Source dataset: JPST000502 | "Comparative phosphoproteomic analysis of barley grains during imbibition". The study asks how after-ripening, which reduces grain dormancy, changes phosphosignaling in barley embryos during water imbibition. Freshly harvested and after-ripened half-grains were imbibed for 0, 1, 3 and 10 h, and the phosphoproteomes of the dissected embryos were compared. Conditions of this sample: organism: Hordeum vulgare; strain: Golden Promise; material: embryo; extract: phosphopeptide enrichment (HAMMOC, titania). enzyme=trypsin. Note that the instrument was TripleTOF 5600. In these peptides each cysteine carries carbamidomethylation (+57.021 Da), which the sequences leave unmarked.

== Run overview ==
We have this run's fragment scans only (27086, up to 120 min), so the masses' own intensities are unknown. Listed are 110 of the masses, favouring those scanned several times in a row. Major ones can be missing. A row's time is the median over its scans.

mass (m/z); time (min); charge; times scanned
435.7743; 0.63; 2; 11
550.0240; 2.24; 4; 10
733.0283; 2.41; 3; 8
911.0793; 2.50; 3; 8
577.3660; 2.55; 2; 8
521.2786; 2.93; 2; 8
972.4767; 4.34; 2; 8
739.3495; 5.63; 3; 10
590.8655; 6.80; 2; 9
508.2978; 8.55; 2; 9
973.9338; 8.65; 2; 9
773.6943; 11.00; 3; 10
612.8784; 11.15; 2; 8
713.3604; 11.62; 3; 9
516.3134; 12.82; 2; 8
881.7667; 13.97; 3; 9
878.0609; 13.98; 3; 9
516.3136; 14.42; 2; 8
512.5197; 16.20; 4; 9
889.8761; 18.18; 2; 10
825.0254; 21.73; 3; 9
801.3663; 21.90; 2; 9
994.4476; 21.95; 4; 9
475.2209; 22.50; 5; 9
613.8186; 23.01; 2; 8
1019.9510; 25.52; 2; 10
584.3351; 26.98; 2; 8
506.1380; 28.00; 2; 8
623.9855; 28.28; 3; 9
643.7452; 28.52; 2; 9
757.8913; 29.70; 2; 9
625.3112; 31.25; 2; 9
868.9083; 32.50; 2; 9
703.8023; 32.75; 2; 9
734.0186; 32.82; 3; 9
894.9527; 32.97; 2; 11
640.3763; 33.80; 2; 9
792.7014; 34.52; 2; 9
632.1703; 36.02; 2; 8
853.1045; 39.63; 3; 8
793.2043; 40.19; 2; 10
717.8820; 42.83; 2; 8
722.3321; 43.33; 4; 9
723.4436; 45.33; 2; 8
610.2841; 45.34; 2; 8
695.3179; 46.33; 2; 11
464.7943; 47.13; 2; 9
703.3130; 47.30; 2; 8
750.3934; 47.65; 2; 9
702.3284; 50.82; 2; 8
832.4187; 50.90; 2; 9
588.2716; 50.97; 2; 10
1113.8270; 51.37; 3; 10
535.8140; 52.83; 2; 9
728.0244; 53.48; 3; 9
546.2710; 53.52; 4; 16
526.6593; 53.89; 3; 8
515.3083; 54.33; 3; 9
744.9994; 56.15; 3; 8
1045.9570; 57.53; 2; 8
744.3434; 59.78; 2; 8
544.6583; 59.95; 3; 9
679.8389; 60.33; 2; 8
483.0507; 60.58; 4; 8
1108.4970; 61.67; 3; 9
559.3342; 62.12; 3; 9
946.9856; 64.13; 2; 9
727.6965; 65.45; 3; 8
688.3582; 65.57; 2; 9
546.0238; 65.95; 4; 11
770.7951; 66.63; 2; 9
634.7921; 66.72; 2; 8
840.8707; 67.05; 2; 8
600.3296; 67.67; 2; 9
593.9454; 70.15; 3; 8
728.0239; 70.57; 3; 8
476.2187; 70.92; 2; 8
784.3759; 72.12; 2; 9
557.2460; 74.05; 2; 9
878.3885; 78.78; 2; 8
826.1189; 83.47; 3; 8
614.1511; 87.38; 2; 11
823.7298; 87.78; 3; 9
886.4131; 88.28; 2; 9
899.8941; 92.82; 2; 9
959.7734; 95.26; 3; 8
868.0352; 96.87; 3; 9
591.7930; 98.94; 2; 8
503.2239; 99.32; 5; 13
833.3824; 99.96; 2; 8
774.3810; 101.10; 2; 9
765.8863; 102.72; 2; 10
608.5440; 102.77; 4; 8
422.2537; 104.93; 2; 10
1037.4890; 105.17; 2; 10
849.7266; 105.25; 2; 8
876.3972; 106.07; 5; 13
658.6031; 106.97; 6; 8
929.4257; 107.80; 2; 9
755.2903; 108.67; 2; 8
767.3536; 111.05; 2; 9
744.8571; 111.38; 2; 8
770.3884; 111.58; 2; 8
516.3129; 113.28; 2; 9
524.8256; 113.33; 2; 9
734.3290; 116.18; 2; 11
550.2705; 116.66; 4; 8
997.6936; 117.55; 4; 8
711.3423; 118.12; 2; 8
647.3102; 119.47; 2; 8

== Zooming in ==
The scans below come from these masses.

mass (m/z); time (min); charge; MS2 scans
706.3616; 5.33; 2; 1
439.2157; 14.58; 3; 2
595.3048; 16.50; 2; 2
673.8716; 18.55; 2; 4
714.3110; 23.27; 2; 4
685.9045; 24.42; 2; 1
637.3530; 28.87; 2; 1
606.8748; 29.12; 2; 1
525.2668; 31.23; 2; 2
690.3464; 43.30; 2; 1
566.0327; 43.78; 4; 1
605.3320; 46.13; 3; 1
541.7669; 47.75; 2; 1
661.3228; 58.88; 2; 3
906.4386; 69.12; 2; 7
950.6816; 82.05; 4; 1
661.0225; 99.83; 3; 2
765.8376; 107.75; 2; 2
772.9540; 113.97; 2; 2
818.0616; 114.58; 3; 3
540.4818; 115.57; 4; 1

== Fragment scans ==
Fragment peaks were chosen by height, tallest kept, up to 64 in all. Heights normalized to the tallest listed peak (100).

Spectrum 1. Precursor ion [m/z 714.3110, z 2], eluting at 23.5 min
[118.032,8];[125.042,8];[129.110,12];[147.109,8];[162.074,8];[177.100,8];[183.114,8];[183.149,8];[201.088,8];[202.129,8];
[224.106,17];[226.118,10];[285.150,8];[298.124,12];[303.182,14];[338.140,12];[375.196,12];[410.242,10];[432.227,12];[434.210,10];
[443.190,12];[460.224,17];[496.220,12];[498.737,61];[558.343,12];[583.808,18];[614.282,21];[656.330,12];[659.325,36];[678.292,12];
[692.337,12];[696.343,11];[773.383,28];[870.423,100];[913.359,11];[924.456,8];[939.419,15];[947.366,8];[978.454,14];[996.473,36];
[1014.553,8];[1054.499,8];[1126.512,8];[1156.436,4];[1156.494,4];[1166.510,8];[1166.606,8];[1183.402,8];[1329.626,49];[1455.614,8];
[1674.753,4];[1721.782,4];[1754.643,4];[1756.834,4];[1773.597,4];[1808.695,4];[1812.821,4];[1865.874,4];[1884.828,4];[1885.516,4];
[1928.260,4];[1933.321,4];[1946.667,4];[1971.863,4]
Matched peaks: int(PGA) (226.12), y3+ (303.18), y4+ (434.21), b5-H3PO4+ (460.22), y12-H3PO4++ (498.74), b7-H3PO4+ (614.28), y7+ (659.33), y9+ (773.38), y10+ (870.42), y12-H3PO4+ (996.47)
Proposed sequence: YGLGS(ph)PGGPGAMGAR
Estimated confidence: 0.98
Next best: nothing close

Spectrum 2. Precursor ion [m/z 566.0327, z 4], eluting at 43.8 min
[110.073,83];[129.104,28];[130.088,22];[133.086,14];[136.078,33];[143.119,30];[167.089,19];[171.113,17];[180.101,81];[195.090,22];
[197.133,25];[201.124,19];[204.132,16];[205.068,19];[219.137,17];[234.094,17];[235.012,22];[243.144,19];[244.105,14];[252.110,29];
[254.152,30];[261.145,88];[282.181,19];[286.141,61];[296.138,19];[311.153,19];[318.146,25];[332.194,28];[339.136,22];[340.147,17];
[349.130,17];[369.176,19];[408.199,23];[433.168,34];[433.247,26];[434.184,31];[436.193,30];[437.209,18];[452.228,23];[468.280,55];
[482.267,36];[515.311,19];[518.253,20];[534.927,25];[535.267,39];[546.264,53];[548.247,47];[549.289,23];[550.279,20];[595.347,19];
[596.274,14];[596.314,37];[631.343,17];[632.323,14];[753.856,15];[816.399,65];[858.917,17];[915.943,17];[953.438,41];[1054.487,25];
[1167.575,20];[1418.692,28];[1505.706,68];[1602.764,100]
Matched peaks: immonium H (110.07), y1-H2O+ (129.10), y1-NH3+ (130.09), immonium Y (136.08), y2+ (204.13), y3-H2O+ (243.14), int(GGH) (252.11), b3-CH4SO+ (254.15), int(GLD) (286.14), int(THG) (296.14), b3+ (318.15), y4+ (332.19), y5+ (433.25), int(PSGGH) (436.19), y16+++ (534.93), b5+ (546.26), b6-CH4SO+ (595.35), y6+ (596.31), y8+ (816.40), y18++ (915.94), y9+ (953.44), y10+ (1054.49), y11+ (1167.58), y14+ (1418.69), y15+ (1505.71), y16+ (1602.76)
Proposed sequence: IM(ox)GLDLPSGGHLTHGYYTAGGK
Estimated confidence: 0.99
Next best: nothing close

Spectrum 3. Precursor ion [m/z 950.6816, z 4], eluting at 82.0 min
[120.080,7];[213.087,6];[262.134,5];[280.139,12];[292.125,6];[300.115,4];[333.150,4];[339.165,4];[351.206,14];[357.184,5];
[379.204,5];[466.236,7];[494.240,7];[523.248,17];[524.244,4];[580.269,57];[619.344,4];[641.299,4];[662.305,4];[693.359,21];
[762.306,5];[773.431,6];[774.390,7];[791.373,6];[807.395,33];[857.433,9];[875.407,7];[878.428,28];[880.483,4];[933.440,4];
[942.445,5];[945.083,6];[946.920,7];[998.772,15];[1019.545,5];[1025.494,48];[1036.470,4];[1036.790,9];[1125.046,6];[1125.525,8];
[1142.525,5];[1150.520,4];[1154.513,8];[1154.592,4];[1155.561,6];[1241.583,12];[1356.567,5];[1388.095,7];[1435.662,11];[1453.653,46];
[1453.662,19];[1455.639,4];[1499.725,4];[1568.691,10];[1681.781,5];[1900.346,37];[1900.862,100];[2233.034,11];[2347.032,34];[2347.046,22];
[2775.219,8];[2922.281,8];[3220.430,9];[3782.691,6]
Matched peaks: immonium F (120.08), int(DP) (213.09), y5++ (262.13), b3+ (280.14), y3+ (351.21), b4+ (379.20), y4+ (466.24), b5+ (494.24), y5+ (523.25), y6+ (580.27), y7+ (693.36), y8+ (807.40), y9+ (878.43), y10+ (1025.49), b27+++ (1036.47), b20-H3PO4++ (1125.05), b31+++ (1150.52), y12+ (1241.58), b24++ (1388.10), y14-H2O+ (1435.66), y14+ (1453.66), y15+ (1568.69), y16+ (1681.78), precursor++ (1900.35), precursor++ isotope (1900.86), b20+ (2347.05), b24+ (2775.22), b25+ (2922.28), b28+ (3220.43)
Proposed sequence: AAHVDS(ph)PKSPM(ox)KPEQQYQLDPDSEFANLGGDFGK
Estimated confidence: 0.50
Next best: AAHVDSPKS(ph)PM(ox)KPEQQYQLDPDSEFANLGGDFGK (confidence 0.30)

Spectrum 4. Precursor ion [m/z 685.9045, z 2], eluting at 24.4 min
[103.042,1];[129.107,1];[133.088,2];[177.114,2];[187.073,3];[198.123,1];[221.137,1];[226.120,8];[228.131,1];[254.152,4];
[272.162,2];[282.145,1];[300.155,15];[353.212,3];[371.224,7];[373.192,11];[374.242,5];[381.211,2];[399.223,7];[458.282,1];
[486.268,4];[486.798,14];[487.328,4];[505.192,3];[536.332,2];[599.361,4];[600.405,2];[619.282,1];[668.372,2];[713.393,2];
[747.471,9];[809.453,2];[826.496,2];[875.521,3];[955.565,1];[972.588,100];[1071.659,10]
Matched peaks: b2+ (187.07), int(PQ-CO) (198.12), int(PQ) (226.12), a3+ (272.16), b3-H2O+ (282.15), b3+ (300.16), y3+ (374.24), b4-H2O+ (381.21), b4+ (399.22), int(PQFI) (486.27), y8++ (486.80), y4+ (487.33), y9++ (536.33), y5+ (600.41), int(PQFILN) (713.39), y6+ (747.47), y7+ (875.52), y8-NH3+ (955.57), y8+ (972.59), y9+ (1071.66)
Proposed sequence: EGIVPQFILNLK
Estimated confidence: 0.99
Next best: nothing close

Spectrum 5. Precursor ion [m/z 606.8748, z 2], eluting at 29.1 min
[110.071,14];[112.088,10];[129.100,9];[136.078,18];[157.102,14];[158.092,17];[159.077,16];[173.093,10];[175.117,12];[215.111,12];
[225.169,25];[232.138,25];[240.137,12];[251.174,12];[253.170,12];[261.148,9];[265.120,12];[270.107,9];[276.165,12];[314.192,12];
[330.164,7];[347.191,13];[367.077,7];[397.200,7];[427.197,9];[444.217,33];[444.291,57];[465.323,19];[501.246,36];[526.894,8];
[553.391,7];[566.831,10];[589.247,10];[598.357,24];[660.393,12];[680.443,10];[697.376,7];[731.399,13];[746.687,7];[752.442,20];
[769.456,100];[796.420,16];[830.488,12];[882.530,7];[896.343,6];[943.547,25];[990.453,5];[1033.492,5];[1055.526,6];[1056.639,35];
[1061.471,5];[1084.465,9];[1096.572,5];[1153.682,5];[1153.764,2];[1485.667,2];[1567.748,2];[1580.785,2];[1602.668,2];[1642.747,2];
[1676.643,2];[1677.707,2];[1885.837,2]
Matched peaks: immonium R-NH3 (112.09), y1-NH3+ (158.09), int(AT) (173.09), y1+ (175.12), y2-NH3+ (215.11), y2+ (232.14), b2-NH3+ (253.17), int(TDL) (330.16), y4+ (444.29), b4-NH3+ (465.32), b5+ (553.39), precursor-NH3++ (598.36), y7+ (731.40), b7-NH3+ (752.44), b7+ (769.46), y8+ (830.49), b8+ (882.53), y9+ (943.55), y10+ (1056.64)
Proposed sequence: RILVATDLVGR
Estimated confidence: 0.99
Next best: nothing close

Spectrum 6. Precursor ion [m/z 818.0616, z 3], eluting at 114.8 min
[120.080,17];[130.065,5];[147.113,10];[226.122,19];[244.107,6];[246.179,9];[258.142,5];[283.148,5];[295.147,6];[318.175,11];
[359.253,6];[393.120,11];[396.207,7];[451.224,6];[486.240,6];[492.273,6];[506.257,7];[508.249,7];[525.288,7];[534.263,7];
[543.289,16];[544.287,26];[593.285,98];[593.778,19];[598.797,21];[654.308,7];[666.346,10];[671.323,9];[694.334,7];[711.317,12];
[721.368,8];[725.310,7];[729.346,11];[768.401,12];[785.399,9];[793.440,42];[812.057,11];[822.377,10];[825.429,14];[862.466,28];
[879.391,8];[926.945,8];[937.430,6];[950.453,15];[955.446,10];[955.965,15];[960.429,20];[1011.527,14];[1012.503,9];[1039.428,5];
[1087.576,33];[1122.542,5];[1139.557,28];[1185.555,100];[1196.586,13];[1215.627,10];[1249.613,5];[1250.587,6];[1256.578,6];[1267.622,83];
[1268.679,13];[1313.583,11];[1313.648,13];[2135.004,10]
Matched peaks: immonium F (120.08), y1+ (147.11), int(GW) (244.11), y2+ (246.18), b3+ (318.18), int(PQS(ph)) (393.12), int(PQGPAG) (508.25), b5-H2O+ (525.29), b5+ (543.29), y10-H3PO4++ (544.29), y10++ (593.29), b8+ (768.40), precursor-H3PO4+++ (785.40), y7+ (793.44), precursor-H2O+++ (812.06), b9+ (825.43), y8-H3PO4+ (862.47), y17++ (926.95), y18++ (955.45), y8+ (960.43), y10-H3PO4+ (1087.58), b11-NH3+ (1122.54), b11+ (1139.56), y10+ (1185.56), b12+ (1196.59), y12-H3PO4+ (1215.63), b13-H2O+ (1249.61), b13-NH3+ (1250.59), y11+ (1256.58), b13+ (1267.62), y20+ (2135.00)
Proposed sequence: IGFPQGPAGWQGAPQS(ph)PSSYIVK
Estimated confidence: 0.98
Next best: nothing close

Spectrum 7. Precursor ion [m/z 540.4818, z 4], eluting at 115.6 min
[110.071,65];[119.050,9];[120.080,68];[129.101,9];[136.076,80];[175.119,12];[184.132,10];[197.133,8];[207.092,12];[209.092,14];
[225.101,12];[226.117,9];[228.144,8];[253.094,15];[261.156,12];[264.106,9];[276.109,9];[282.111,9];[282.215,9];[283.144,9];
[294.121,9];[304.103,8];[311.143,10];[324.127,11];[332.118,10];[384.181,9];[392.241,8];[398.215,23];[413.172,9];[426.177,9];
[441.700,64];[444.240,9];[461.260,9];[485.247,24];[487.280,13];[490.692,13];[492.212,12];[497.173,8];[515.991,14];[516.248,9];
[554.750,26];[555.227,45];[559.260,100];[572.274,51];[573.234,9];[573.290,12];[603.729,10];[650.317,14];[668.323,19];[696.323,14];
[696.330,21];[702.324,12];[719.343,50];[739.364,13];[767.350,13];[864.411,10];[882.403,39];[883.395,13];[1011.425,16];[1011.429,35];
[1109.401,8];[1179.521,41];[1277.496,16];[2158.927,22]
Matched peaks: immonium H (110.07), immonium F (120.08), y1-H2O+ (129.10), immonium Y (136.08), b2+ (228.14), int(DH) (253.09), y2+ (261.16), int(DHA) (324.13), b7-H3PO4++ (384.18), y3+ (398.22), b8-H3PO4++ (441.70), b4-H3PO4+ (444.24), y4+ (485.25), b8++ (490.69), precursor-H3PO4++++ (515.99), b10-H3PO4++ (554.75), b5-H3PO4+ (559.26), y5+ (572.27), b10++ (603.73), b6-H3PO4+ (696.32), y6-NH3+ (702.32), y6+ (719.34), b7-H3PO4+ (767.35), y7-H2O+ (864.41), y7+ (882.40), b9-H3PO4+ (1011.43), b9+ (1109.40), y10+ (1179.52), b11+ (1277.50)
Proposed sequence: RAFS(ph)DHADEPAYFSSHNK
Estimated confidence: 0.99
Next best: nothing close

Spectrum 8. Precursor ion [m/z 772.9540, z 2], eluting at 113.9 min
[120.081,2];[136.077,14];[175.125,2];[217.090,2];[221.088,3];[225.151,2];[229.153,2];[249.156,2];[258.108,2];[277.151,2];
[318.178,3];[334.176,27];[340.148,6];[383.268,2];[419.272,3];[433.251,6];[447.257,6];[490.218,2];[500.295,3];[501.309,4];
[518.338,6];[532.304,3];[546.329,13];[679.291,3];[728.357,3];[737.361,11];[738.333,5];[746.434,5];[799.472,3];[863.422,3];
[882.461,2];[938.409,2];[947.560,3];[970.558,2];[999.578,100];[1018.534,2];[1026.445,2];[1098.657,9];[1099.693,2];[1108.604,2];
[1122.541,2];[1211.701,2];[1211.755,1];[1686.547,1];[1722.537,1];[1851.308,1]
Matched peaks: immonium Y (136.08), y4+ (318.18), b3+ (334.18), b4+ (447.26), y11++ (500.30), y6+ (532.30), b5+ (546.33), y8+ (746.43), b8+ (799.47), y11+ (999.58), y12+ (1098.66), y13+ (1211.76)
Proposed sequence: IGYLVPGVTLTLGGGK
Estimated confidence: 0.90
Next best: nothing close

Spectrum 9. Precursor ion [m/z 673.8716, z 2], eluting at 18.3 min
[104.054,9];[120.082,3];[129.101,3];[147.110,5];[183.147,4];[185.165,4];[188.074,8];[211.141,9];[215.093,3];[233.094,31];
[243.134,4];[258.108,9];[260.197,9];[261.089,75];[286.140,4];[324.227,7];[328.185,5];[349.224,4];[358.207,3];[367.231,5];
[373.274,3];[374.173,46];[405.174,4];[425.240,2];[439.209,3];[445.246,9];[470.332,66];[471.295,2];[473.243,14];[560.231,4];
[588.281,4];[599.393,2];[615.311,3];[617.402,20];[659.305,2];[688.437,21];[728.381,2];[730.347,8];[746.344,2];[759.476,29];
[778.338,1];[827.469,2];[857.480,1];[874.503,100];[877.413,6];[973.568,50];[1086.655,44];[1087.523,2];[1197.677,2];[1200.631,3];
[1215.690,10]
Matched peaks: immonium M (104.05), immonium F (120.08), y1-H2O+ (129.10), y1+ (147.11), int(PL-CO) (183.15), int(PL) (211.14), a2+ (233.09), int(EL) (243.13), int(DAA) (258.11), y2+ (260.20), b2+ (261.09), int(VDA) (286.14), int(PLL) (324.23), int(LVD) (328.19), b3+ (374.17), int(DAAF) (405.17), a4+ (445.25), y4+ (470.33), int(FPLL) (471.30), b4+ (473.24), y5+ (617.40), b6+ (659.31), y6+ (688.44), b7+ (730.35), y7+ (759.48), y8-NH3+ (857.48), y8+ (874.50), b8+ (877.41), y9+ (973.57), y10+ (1086.66), y11-H2O+ (1197.68), b11+ (1200.63), y11+ (1215.69)
Proposed sequence: MELVDAAFPLLK
Estimated confidence: 0.99
Next best: nothing close

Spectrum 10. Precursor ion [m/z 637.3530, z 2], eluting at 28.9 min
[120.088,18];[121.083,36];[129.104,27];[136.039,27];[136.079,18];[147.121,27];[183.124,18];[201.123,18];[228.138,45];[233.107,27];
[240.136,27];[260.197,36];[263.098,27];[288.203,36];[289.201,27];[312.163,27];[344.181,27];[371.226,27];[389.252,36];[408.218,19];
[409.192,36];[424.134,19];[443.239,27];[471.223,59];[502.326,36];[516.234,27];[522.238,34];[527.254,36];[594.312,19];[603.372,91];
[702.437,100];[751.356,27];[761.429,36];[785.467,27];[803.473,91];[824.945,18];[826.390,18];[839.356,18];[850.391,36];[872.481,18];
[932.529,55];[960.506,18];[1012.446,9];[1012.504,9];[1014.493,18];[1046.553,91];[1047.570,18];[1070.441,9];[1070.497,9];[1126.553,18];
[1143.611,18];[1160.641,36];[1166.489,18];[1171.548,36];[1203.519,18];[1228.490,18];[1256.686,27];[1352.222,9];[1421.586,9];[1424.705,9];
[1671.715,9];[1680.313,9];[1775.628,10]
Matched peaks: y1-H2O+ (129.10), b2+ (228.14), y2+ (260.20), int(TIE) (344.18), y3-H2O+ (371.23), b4+ (471.22), y4+ (502.33), y5+ (603.37), y6+ (702.44), y7-H2O+ (785.47), y7+ (803.47), y8+ (932.53), b9+ (1014.49), y9+ (1046.55), y10-NH3+ (1143.61)
Proposed sequence: LNNETVTIELK
Estimated confidence: 0.99
Next best: nothing close

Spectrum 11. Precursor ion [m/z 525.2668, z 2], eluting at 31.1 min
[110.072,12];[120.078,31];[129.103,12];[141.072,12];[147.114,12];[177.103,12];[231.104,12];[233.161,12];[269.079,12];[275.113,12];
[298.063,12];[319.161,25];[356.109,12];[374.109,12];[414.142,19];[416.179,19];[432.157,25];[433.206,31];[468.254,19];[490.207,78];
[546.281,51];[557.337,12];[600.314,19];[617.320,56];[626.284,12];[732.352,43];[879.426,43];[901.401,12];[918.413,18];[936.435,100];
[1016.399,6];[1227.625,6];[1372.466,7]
Matched peaks: immonium F (120.08), y1-H2O+ (129.10), y1+ (147.11), y3+ (319.16), y4-NH3+ (416.18), b4+ (433.21), y5+ (546.28), b6+ (617.32), y7+ (732.35), y8+ (879.43), y9+ (936.44)
Proposed sequence: LGFDALNGDK
Estimated confidence: 0.99
Next best: nothing close

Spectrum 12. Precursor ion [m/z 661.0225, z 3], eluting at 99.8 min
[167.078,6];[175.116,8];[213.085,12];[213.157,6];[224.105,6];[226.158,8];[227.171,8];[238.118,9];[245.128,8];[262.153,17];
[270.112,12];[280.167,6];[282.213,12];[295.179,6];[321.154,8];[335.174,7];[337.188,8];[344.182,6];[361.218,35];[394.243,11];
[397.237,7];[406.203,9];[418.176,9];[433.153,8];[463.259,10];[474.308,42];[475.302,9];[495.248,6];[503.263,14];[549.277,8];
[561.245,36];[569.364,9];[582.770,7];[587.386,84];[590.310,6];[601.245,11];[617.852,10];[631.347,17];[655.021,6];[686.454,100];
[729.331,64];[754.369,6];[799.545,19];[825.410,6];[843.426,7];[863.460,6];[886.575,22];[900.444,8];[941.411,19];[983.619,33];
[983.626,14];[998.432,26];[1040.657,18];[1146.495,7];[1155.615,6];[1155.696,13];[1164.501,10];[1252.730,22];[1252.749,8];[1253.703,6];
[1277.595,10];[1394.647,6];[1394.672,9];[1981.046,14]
Matched peaks: y1+ (175.12), int(PD) (213.09), b2+ (226.16), y2-NH3+ (245.13), y2+ (262.15), b3-H3PO4+ (295.18), int(PAPA) (337.19), y3+ (361.22), b5-H3PO4+ (463.26), y4+ (474.31), b5+ (561.25), y5+ (587.39), y12-H2O++ (617.85), b7-H3PO4+ (631.35), precursor-H2O+++ (655.02), y6+ (686.45), b7+ (729.33), b15++ (754.37), y7+ (799.55), b9-H3PO4+ (843.43), y8+ (886.58), b10-H3PO4+ (900.44), b9+ (941.41), y9+ (983.63), b10+ (998.43), y10+ (1040.66), y11+ (1155.70), b12-H2O+ (1164.50), y12+ (1252.73), b13-H2O+ (1277.60), b14+ (1394.67), precursor+ (1981.05)
Proposed sequence: KPS(ph)PAPAPDGPSLVLLVSR
Estimated confidence: 0.99
Next best: nothing close

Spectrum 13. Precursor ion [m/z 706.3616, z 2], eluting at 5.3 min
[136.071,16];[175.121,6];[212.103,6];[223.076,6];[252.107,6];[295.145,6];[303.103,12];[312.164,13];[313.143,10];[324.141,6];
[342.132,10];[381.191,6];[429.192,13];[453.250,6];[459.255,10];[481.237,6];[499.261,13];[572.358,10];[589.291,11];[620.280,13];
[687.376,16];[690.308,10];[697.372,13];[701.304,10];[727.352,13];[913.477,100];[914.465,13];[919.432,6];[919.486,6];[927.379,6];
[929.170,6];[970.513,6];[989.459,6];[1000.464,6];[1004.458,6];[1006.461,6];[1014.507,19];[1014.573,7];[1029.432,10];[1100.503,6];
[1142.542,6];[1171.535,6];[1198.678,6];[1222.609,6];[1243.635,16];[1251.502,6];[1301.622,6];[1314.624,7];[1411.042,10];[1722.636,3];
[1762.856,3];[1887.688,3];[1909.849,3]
Matched peaks: y1+ (175.12), int(PED) (342.13), b5-H2O+ (481.24), b5+ (499.26), y6+ (572.36), y7+ (687.38), precursor-H2O++ (697.37), y9+ (913.48), y10+ (1014.51), y12+ (1243.64)
Proposed sequence: PATQTPEDIAAAAR
Estimated confidence: 0.85
Next best: nothing close

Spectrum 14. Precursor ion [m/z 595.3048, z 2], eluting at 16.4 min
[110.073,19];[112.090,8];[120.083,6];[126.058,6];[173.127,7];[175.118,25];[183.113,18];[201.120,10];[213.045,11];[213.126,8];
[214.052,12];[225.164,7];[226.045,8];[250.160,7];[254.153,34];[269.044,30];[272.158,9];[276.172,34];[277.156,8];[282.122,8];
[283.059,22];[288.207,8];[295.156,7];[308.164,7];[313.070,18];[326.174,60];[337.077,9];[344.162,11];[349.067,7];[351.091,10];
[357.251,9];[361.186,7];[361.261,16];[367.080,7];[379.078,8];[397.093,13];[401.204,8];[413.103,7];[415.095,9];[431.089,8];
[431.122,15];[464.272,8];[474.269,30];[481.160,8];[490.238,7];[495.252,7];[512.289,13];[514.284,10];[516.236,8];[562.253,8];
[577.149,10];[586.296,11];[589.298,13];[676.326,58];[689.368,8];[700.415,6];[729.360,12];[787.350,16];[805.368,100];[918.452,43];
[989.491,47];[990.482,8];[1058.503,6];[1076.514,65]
Matched peaks: a2+ (173.13), y1+ (175.12), b2-H2O+ (183.11), b2+ (201.12), b3-H2O+ (254.15), b3+ (272.16), y5++ (295.16), y3-NH3+ (344.16), y3+ (361.19), int(SALE) (401.20), y4+ (474.27), y9++ (495.25), b5+ (514.28), precursor-H2O++ (586.30), y5+ (589.30), y6+ (676.33), y7-H2O+ (787.35), y7+ (805.37), y8+ (918.45), y9+ (989.49), y10-H2O+ (1058.50), y10+ (1076.51)
Proposed sequence: ISALESDIADR
Estimated confidence: 0.99
Next best: nothing close

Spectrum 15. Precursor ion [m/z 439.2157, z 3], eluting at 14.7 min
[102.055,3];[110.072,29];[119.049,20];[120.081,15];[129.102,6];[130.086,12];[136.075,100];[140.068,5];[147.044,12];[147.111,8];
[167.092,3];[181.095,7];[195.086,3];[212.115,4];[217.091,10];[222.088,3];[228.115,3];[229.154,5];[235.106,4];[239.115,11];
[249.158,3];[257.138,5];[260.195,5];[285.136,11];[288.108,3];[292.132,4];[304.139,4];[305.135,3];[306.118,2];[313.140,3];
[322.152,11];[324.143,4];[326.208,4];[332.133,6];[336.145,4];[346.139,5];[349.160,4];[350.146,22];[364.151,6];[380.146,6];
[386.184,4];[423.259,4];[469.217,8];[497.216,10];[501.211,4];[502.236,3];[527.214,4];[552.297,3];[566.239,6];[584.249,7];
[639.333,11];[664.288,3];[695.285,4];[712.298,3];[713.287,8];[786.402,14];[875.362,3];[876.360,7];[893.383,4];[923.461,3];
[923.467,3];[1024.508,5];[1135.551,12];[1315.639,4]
Matched peaks: -
Proposed sequence: not identified

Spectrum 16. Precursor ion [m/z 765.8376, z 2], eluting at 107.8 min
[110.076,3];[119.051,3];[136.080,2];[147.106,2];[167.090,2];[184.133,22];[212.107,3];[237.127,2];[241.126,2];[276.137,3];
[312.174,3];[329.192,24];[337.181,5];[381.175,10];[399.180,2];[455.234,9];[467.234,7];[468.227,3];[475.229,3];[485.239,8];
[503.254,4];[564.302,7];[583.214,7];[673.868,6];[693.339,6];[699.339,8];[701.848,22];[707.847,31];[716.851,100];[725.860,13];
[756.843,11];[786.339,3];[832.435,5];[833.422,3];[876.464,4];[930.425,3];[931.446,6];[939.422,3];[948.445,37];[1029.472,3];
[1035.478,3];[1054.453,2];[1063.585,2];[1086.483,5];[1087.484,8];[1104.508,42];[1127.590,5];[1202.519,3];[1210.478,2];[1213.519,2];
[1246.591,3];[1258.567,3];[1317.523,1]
Matched peaks: y3+ (329.19), y5-H3PO4+ (485.24), y5+ (583.21), precursor-H3PO4++ (716.85), precursor-H2O++ (756.84), b9+ (833.42), b10-H2O+ (930.43), b10+ (948.45), b11+ (1035.48), b12-H3PO4+ (1104.51), b14-H3PO4+ (1258.57), y13+ (1317.52)
Proposed sequence: RGGGSTLGFDSS(ph)PGR
Estimated confidence: 0.90
Next best: nothing close

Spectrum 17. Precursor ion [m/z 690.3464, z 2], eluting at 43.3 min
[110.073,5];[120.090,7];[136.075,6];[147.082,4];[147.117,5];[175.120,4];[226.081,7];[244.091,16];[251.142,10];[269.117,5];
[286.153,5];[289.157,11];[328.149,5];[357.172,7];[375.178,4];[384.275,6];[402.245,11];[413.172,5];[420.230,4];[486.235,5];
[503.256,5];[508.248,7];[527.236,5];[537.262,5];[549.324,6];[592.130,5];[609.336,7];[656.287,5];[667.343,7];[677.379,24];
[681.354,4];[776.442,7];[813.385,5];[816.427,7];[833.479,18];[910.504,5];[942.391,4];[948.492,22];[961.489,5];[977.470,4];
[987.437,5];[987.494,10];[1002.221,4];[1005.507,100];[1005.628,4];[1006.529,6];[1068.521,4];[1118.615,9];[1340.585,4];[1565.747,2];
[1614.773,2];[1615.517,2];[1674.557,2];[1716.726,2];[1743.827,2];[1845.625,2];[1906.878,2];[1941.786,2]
Matched peaks: y1+ (175.12), b3-H2O+ (244.09), y2+ (289.16), b4-H2O+ (357.17), y3+ (402.25), y9++ (503.26), y4+ (549.32), y5+ (677.38), precursor-H2O++ (681.35), y6+ (776.44), b9-H2O+ (813.39), y7-NH3+ (816.43), y7+ (833.48), y8+ (948.49), y9+ (1005.51), y10+ (1118.62)
Proposed sequence: SSSIGN(deam)GVQFLNR
Estimated confidence: 0.99
Next best: nothing close

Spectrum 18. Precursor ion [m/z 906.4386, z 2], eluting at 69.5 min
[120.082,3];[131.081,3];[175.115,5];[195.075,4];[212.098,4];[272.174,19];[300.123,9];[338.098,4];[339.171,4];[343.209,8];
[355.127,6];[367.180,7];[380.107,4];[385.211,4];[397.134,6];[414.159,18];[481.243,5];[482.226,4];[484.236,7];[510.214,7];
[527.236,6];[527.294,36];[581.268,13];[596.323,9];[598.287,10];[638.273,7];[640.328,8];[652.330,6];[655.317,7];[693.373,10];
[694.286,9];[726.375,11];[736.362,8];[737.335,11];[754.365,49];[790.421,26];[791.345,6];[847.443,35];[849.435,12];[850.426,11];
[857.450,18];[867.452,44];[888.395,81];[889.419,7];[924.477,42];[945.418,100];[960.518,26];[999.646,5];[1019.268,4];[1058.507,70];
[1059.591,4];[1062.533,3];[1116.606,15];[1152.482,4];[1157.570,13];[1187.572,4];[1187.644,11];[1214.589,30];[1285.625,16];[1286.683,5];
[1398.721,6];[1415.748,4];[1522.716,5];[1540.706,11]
Matched peaks: y1+ (175.12), b2-NH3+ (195.08), y2+ (272.17), y3+ (343.21), b4-NH3+ (397.13), b4+ (414.16), int(PSDLA) (484.24), b5-NH3+ (510.21), b5+ (527.24), y5+ (527.29), b6-NH3+ (581.27), y6-H3PO4+ (596.32), b6+ (598.29), b7-NH3+ (638.27), b7+ (655.32), y7-H3PO4+ (693.37), y6+ (694.29), a8+ (726.38), b8-H2O+ (736.36), b8-NH3+ (737.34), b8+ (754.37), y8-H3PO4+ (790.42), y7+ (791.35), y9-H3PO4+ (847.44), b9-H2O+ (849.44), b9-NH3+ (850.43), precursor-H3PO4++ (857.45), b9+ (867.45), y8+ (888.40), b10+ (924.48), y9+ (945.42), y10-H3PO4+ (960.52), y10+ (1058.51), y11-H3PO4+ (1059.59), y12-H3PO4+ (1116.61), y11+ (1157.57), y13-H3PO4+ (1187.64), y12+ (1214.59), y13+ (1285.63), y14+ (1398.72), y15-H3PO4+ (1415.75), b16-H2O+ (1522.72), b16+ (1540.71)
Proposed sequence: NPSDLAGVLGPPS(ph)PSAPR
Estimated confidence: 0.99
Next best: nothing close

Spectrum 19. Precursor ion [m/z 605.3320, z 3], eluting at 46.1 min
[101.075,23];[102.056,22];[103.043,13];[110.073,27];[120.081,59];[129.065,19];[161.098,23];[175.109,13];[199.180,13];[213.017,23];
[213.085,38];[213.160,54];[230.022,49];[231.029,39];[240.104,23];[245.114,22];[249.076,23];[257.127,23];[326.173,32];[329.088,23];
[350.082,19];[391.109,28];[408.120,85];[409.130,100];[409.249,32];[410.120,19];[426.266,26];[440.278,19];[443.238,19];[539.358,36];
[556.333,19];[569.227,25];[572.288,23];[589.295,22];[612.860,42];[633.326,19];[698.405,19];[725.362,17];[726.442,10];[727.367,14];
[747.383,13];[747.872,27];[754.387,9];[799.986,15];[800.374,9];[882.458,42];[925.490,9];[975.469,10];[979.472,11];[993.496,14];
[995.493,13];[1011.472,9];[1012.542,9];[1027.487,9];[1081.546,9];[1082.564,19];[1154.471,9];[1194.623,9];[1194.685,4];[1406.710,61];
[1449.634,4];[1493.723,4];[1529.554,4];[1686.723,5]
Matched peaks: -
Proposed sequence: not identified

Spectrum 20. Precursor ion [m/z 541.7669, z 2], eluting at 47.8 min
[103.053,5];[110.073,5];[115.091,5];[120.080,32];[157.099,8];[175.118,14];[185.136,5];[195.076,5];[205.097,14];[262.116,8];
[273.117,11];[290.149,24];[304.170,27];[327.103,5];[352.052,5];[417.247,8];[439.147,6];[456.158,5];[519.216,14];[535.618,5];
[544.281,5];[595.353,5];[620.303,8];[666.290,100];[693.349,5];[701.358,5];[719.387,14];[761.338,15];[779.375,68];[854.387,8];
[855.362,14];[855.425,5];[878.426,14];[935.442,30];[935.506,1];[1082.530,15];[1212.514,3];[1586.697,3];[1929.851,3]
Matched peaks: immonium F (120.08), int(GV) (157.10), y1+ (175.12), b2+ (205.10), y2-NH3+ (273.12), y2+ (290.15), b3+ (304.17), b4+ (417.25), y4+ (519.22), y5+ (666.29), y6+ (779.38), y7+ (878.43), y8+ (935.44), precursor+ (1082.53)
Proposed sequence: FGVIFNDDR
Estimated confidence: 0.50
Next best: FGVLFNDDR (confidence 0.50)

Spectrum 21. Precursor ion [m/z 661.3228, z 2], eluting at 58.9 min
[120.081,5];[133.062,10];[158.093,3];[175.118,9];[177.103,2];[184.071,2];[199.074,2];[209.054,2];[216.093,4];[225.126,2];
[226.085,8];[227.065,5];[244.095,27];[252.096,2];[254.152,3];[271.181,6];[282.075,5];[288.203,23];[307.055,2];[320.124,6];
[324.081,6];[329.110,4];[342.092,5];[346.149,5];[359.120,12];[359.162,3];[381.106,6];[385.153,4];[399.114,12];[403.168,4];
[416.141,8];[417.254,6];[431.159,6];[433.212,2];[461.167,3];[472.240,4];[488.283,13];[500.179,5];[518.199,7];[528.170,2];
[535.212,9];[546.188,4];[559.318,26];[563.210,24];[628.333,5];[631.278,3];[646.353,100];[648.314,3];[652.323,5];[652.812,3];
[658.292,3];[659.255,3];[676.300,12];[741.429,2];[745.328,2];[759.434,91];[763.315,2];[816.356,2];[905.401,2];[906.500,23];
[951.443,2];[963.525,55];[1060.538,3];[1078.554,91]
Matched peaks: immonium F (120.08), y1-NH3+ (158.09), y1+ (175.12), b2-H2O+ (226.09), b2-NH3+ (227.07), b2+ (244.10), y2+ (288.20), int(DGF) (320.12), b3-NH3+ (342.09), b3+ (359.12), b4-NH3+ (399.11), b4+ (416.14), y4+ (488.28), a5+ (535.21), b5-NH3+ (546.19), y5+ (559.32), b5+ (563.21), y6+ (646.35), precursor-H2O++ (652.32), precursor-NH3++ (652.81), b6+ (676.30), y7-H2O+ (741.43), y7+ (759.43), b8-H2O+ (816.36), b9+ (905.40), y8+ (906.50), y9+ (963.53), y10-H2O+ (1060.54), y10+ (1078.55)
Proposed sequence: DQDGFISAAELR
Estimated confidence: 0.99
Next best: nothing close

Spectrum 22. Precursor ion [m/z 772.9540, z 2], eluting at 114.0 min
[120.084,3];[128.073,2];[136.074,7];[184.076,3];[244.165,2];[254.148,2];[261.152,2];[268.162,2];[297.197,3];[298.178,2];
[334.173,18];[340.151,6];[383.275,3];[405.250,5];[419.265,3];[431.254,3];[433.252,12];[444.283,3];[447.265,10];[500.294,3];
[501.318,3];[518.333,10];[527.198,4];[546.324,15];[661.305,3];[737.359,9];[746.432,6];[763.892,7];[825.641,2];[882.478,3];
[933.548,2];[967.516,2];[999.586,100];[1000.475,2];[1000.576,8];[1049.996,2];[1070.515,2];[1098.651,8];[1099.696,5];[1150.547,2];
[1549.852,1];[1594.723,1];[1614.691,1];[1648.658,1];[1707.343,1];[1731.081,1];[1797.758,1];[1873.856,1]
Same precursor as scan 8 and at about the same time. Recurring here: scan 8's b3+, b4+, b5+, y8+, y11+, y11++ and y12+.
Matched peaks: immonium Y (136.07), int(VPG) (254.15), y3+ (261.15), b3+ (334.17), a4+ (419.27), y5+ (431.25), b4+ (447.27), y11++ (500.29), a5+ (518.33), b5+ (546.32), y8+ (746.43), y11+ (999.59), y12+ (1098.65)
Proposed sequence: IGYLVPGVTLTLGGGK
Estimated confidence: 0.90
Next best: nothing close

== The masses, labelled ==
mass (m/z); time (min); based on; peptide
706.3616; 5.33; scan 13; PATQTPEDIAAAAR
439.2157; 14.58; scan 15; not assigned
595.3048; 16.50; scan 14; ISALESDIADR
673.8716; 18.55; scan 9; MELVDAAFPLLK
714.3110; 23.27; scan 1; YGLGS(ph)PGGPGAMGAR
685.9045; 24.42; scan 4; EGIVPQFILNLK
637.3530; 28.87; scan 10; LNNETVTIELK
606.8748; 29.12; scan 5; RILVATDLVGR
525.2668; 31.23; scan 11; LGFDALNGDK
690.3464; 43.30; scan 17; SSSIGN(deam)GVQFLNR
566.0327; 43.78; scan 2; IM(ox)GLDLPSGGHLTHGYYTAGGK
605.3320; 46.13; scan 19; not assigned
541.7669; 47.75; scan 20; FGVIFNDDR (I or L uncertain)
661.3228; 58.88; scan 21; DQDGFISAAELR
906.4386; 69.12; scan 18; NPSDLAGVLGPPS(ph)PSAPR
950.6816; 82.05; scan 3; AAHVDS(ph)PKSPM(ox)KPEQQYQLDPDSEFANLGGDFGK (site uncertain)
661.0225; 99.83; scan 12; KPS(ph)PAPAPDGPSLVLLVSR
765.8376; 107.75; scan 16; RGGGSTLGFDSS(ph)PGR
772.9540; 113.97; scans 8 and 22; IGYLVPGVTLTLGGGK
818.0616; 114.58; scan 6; IGFPQGPAGWQGAPQS(ph)PSSYIVK
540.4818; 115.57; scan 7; RAFS(ph)DHADEPAYFSSHNK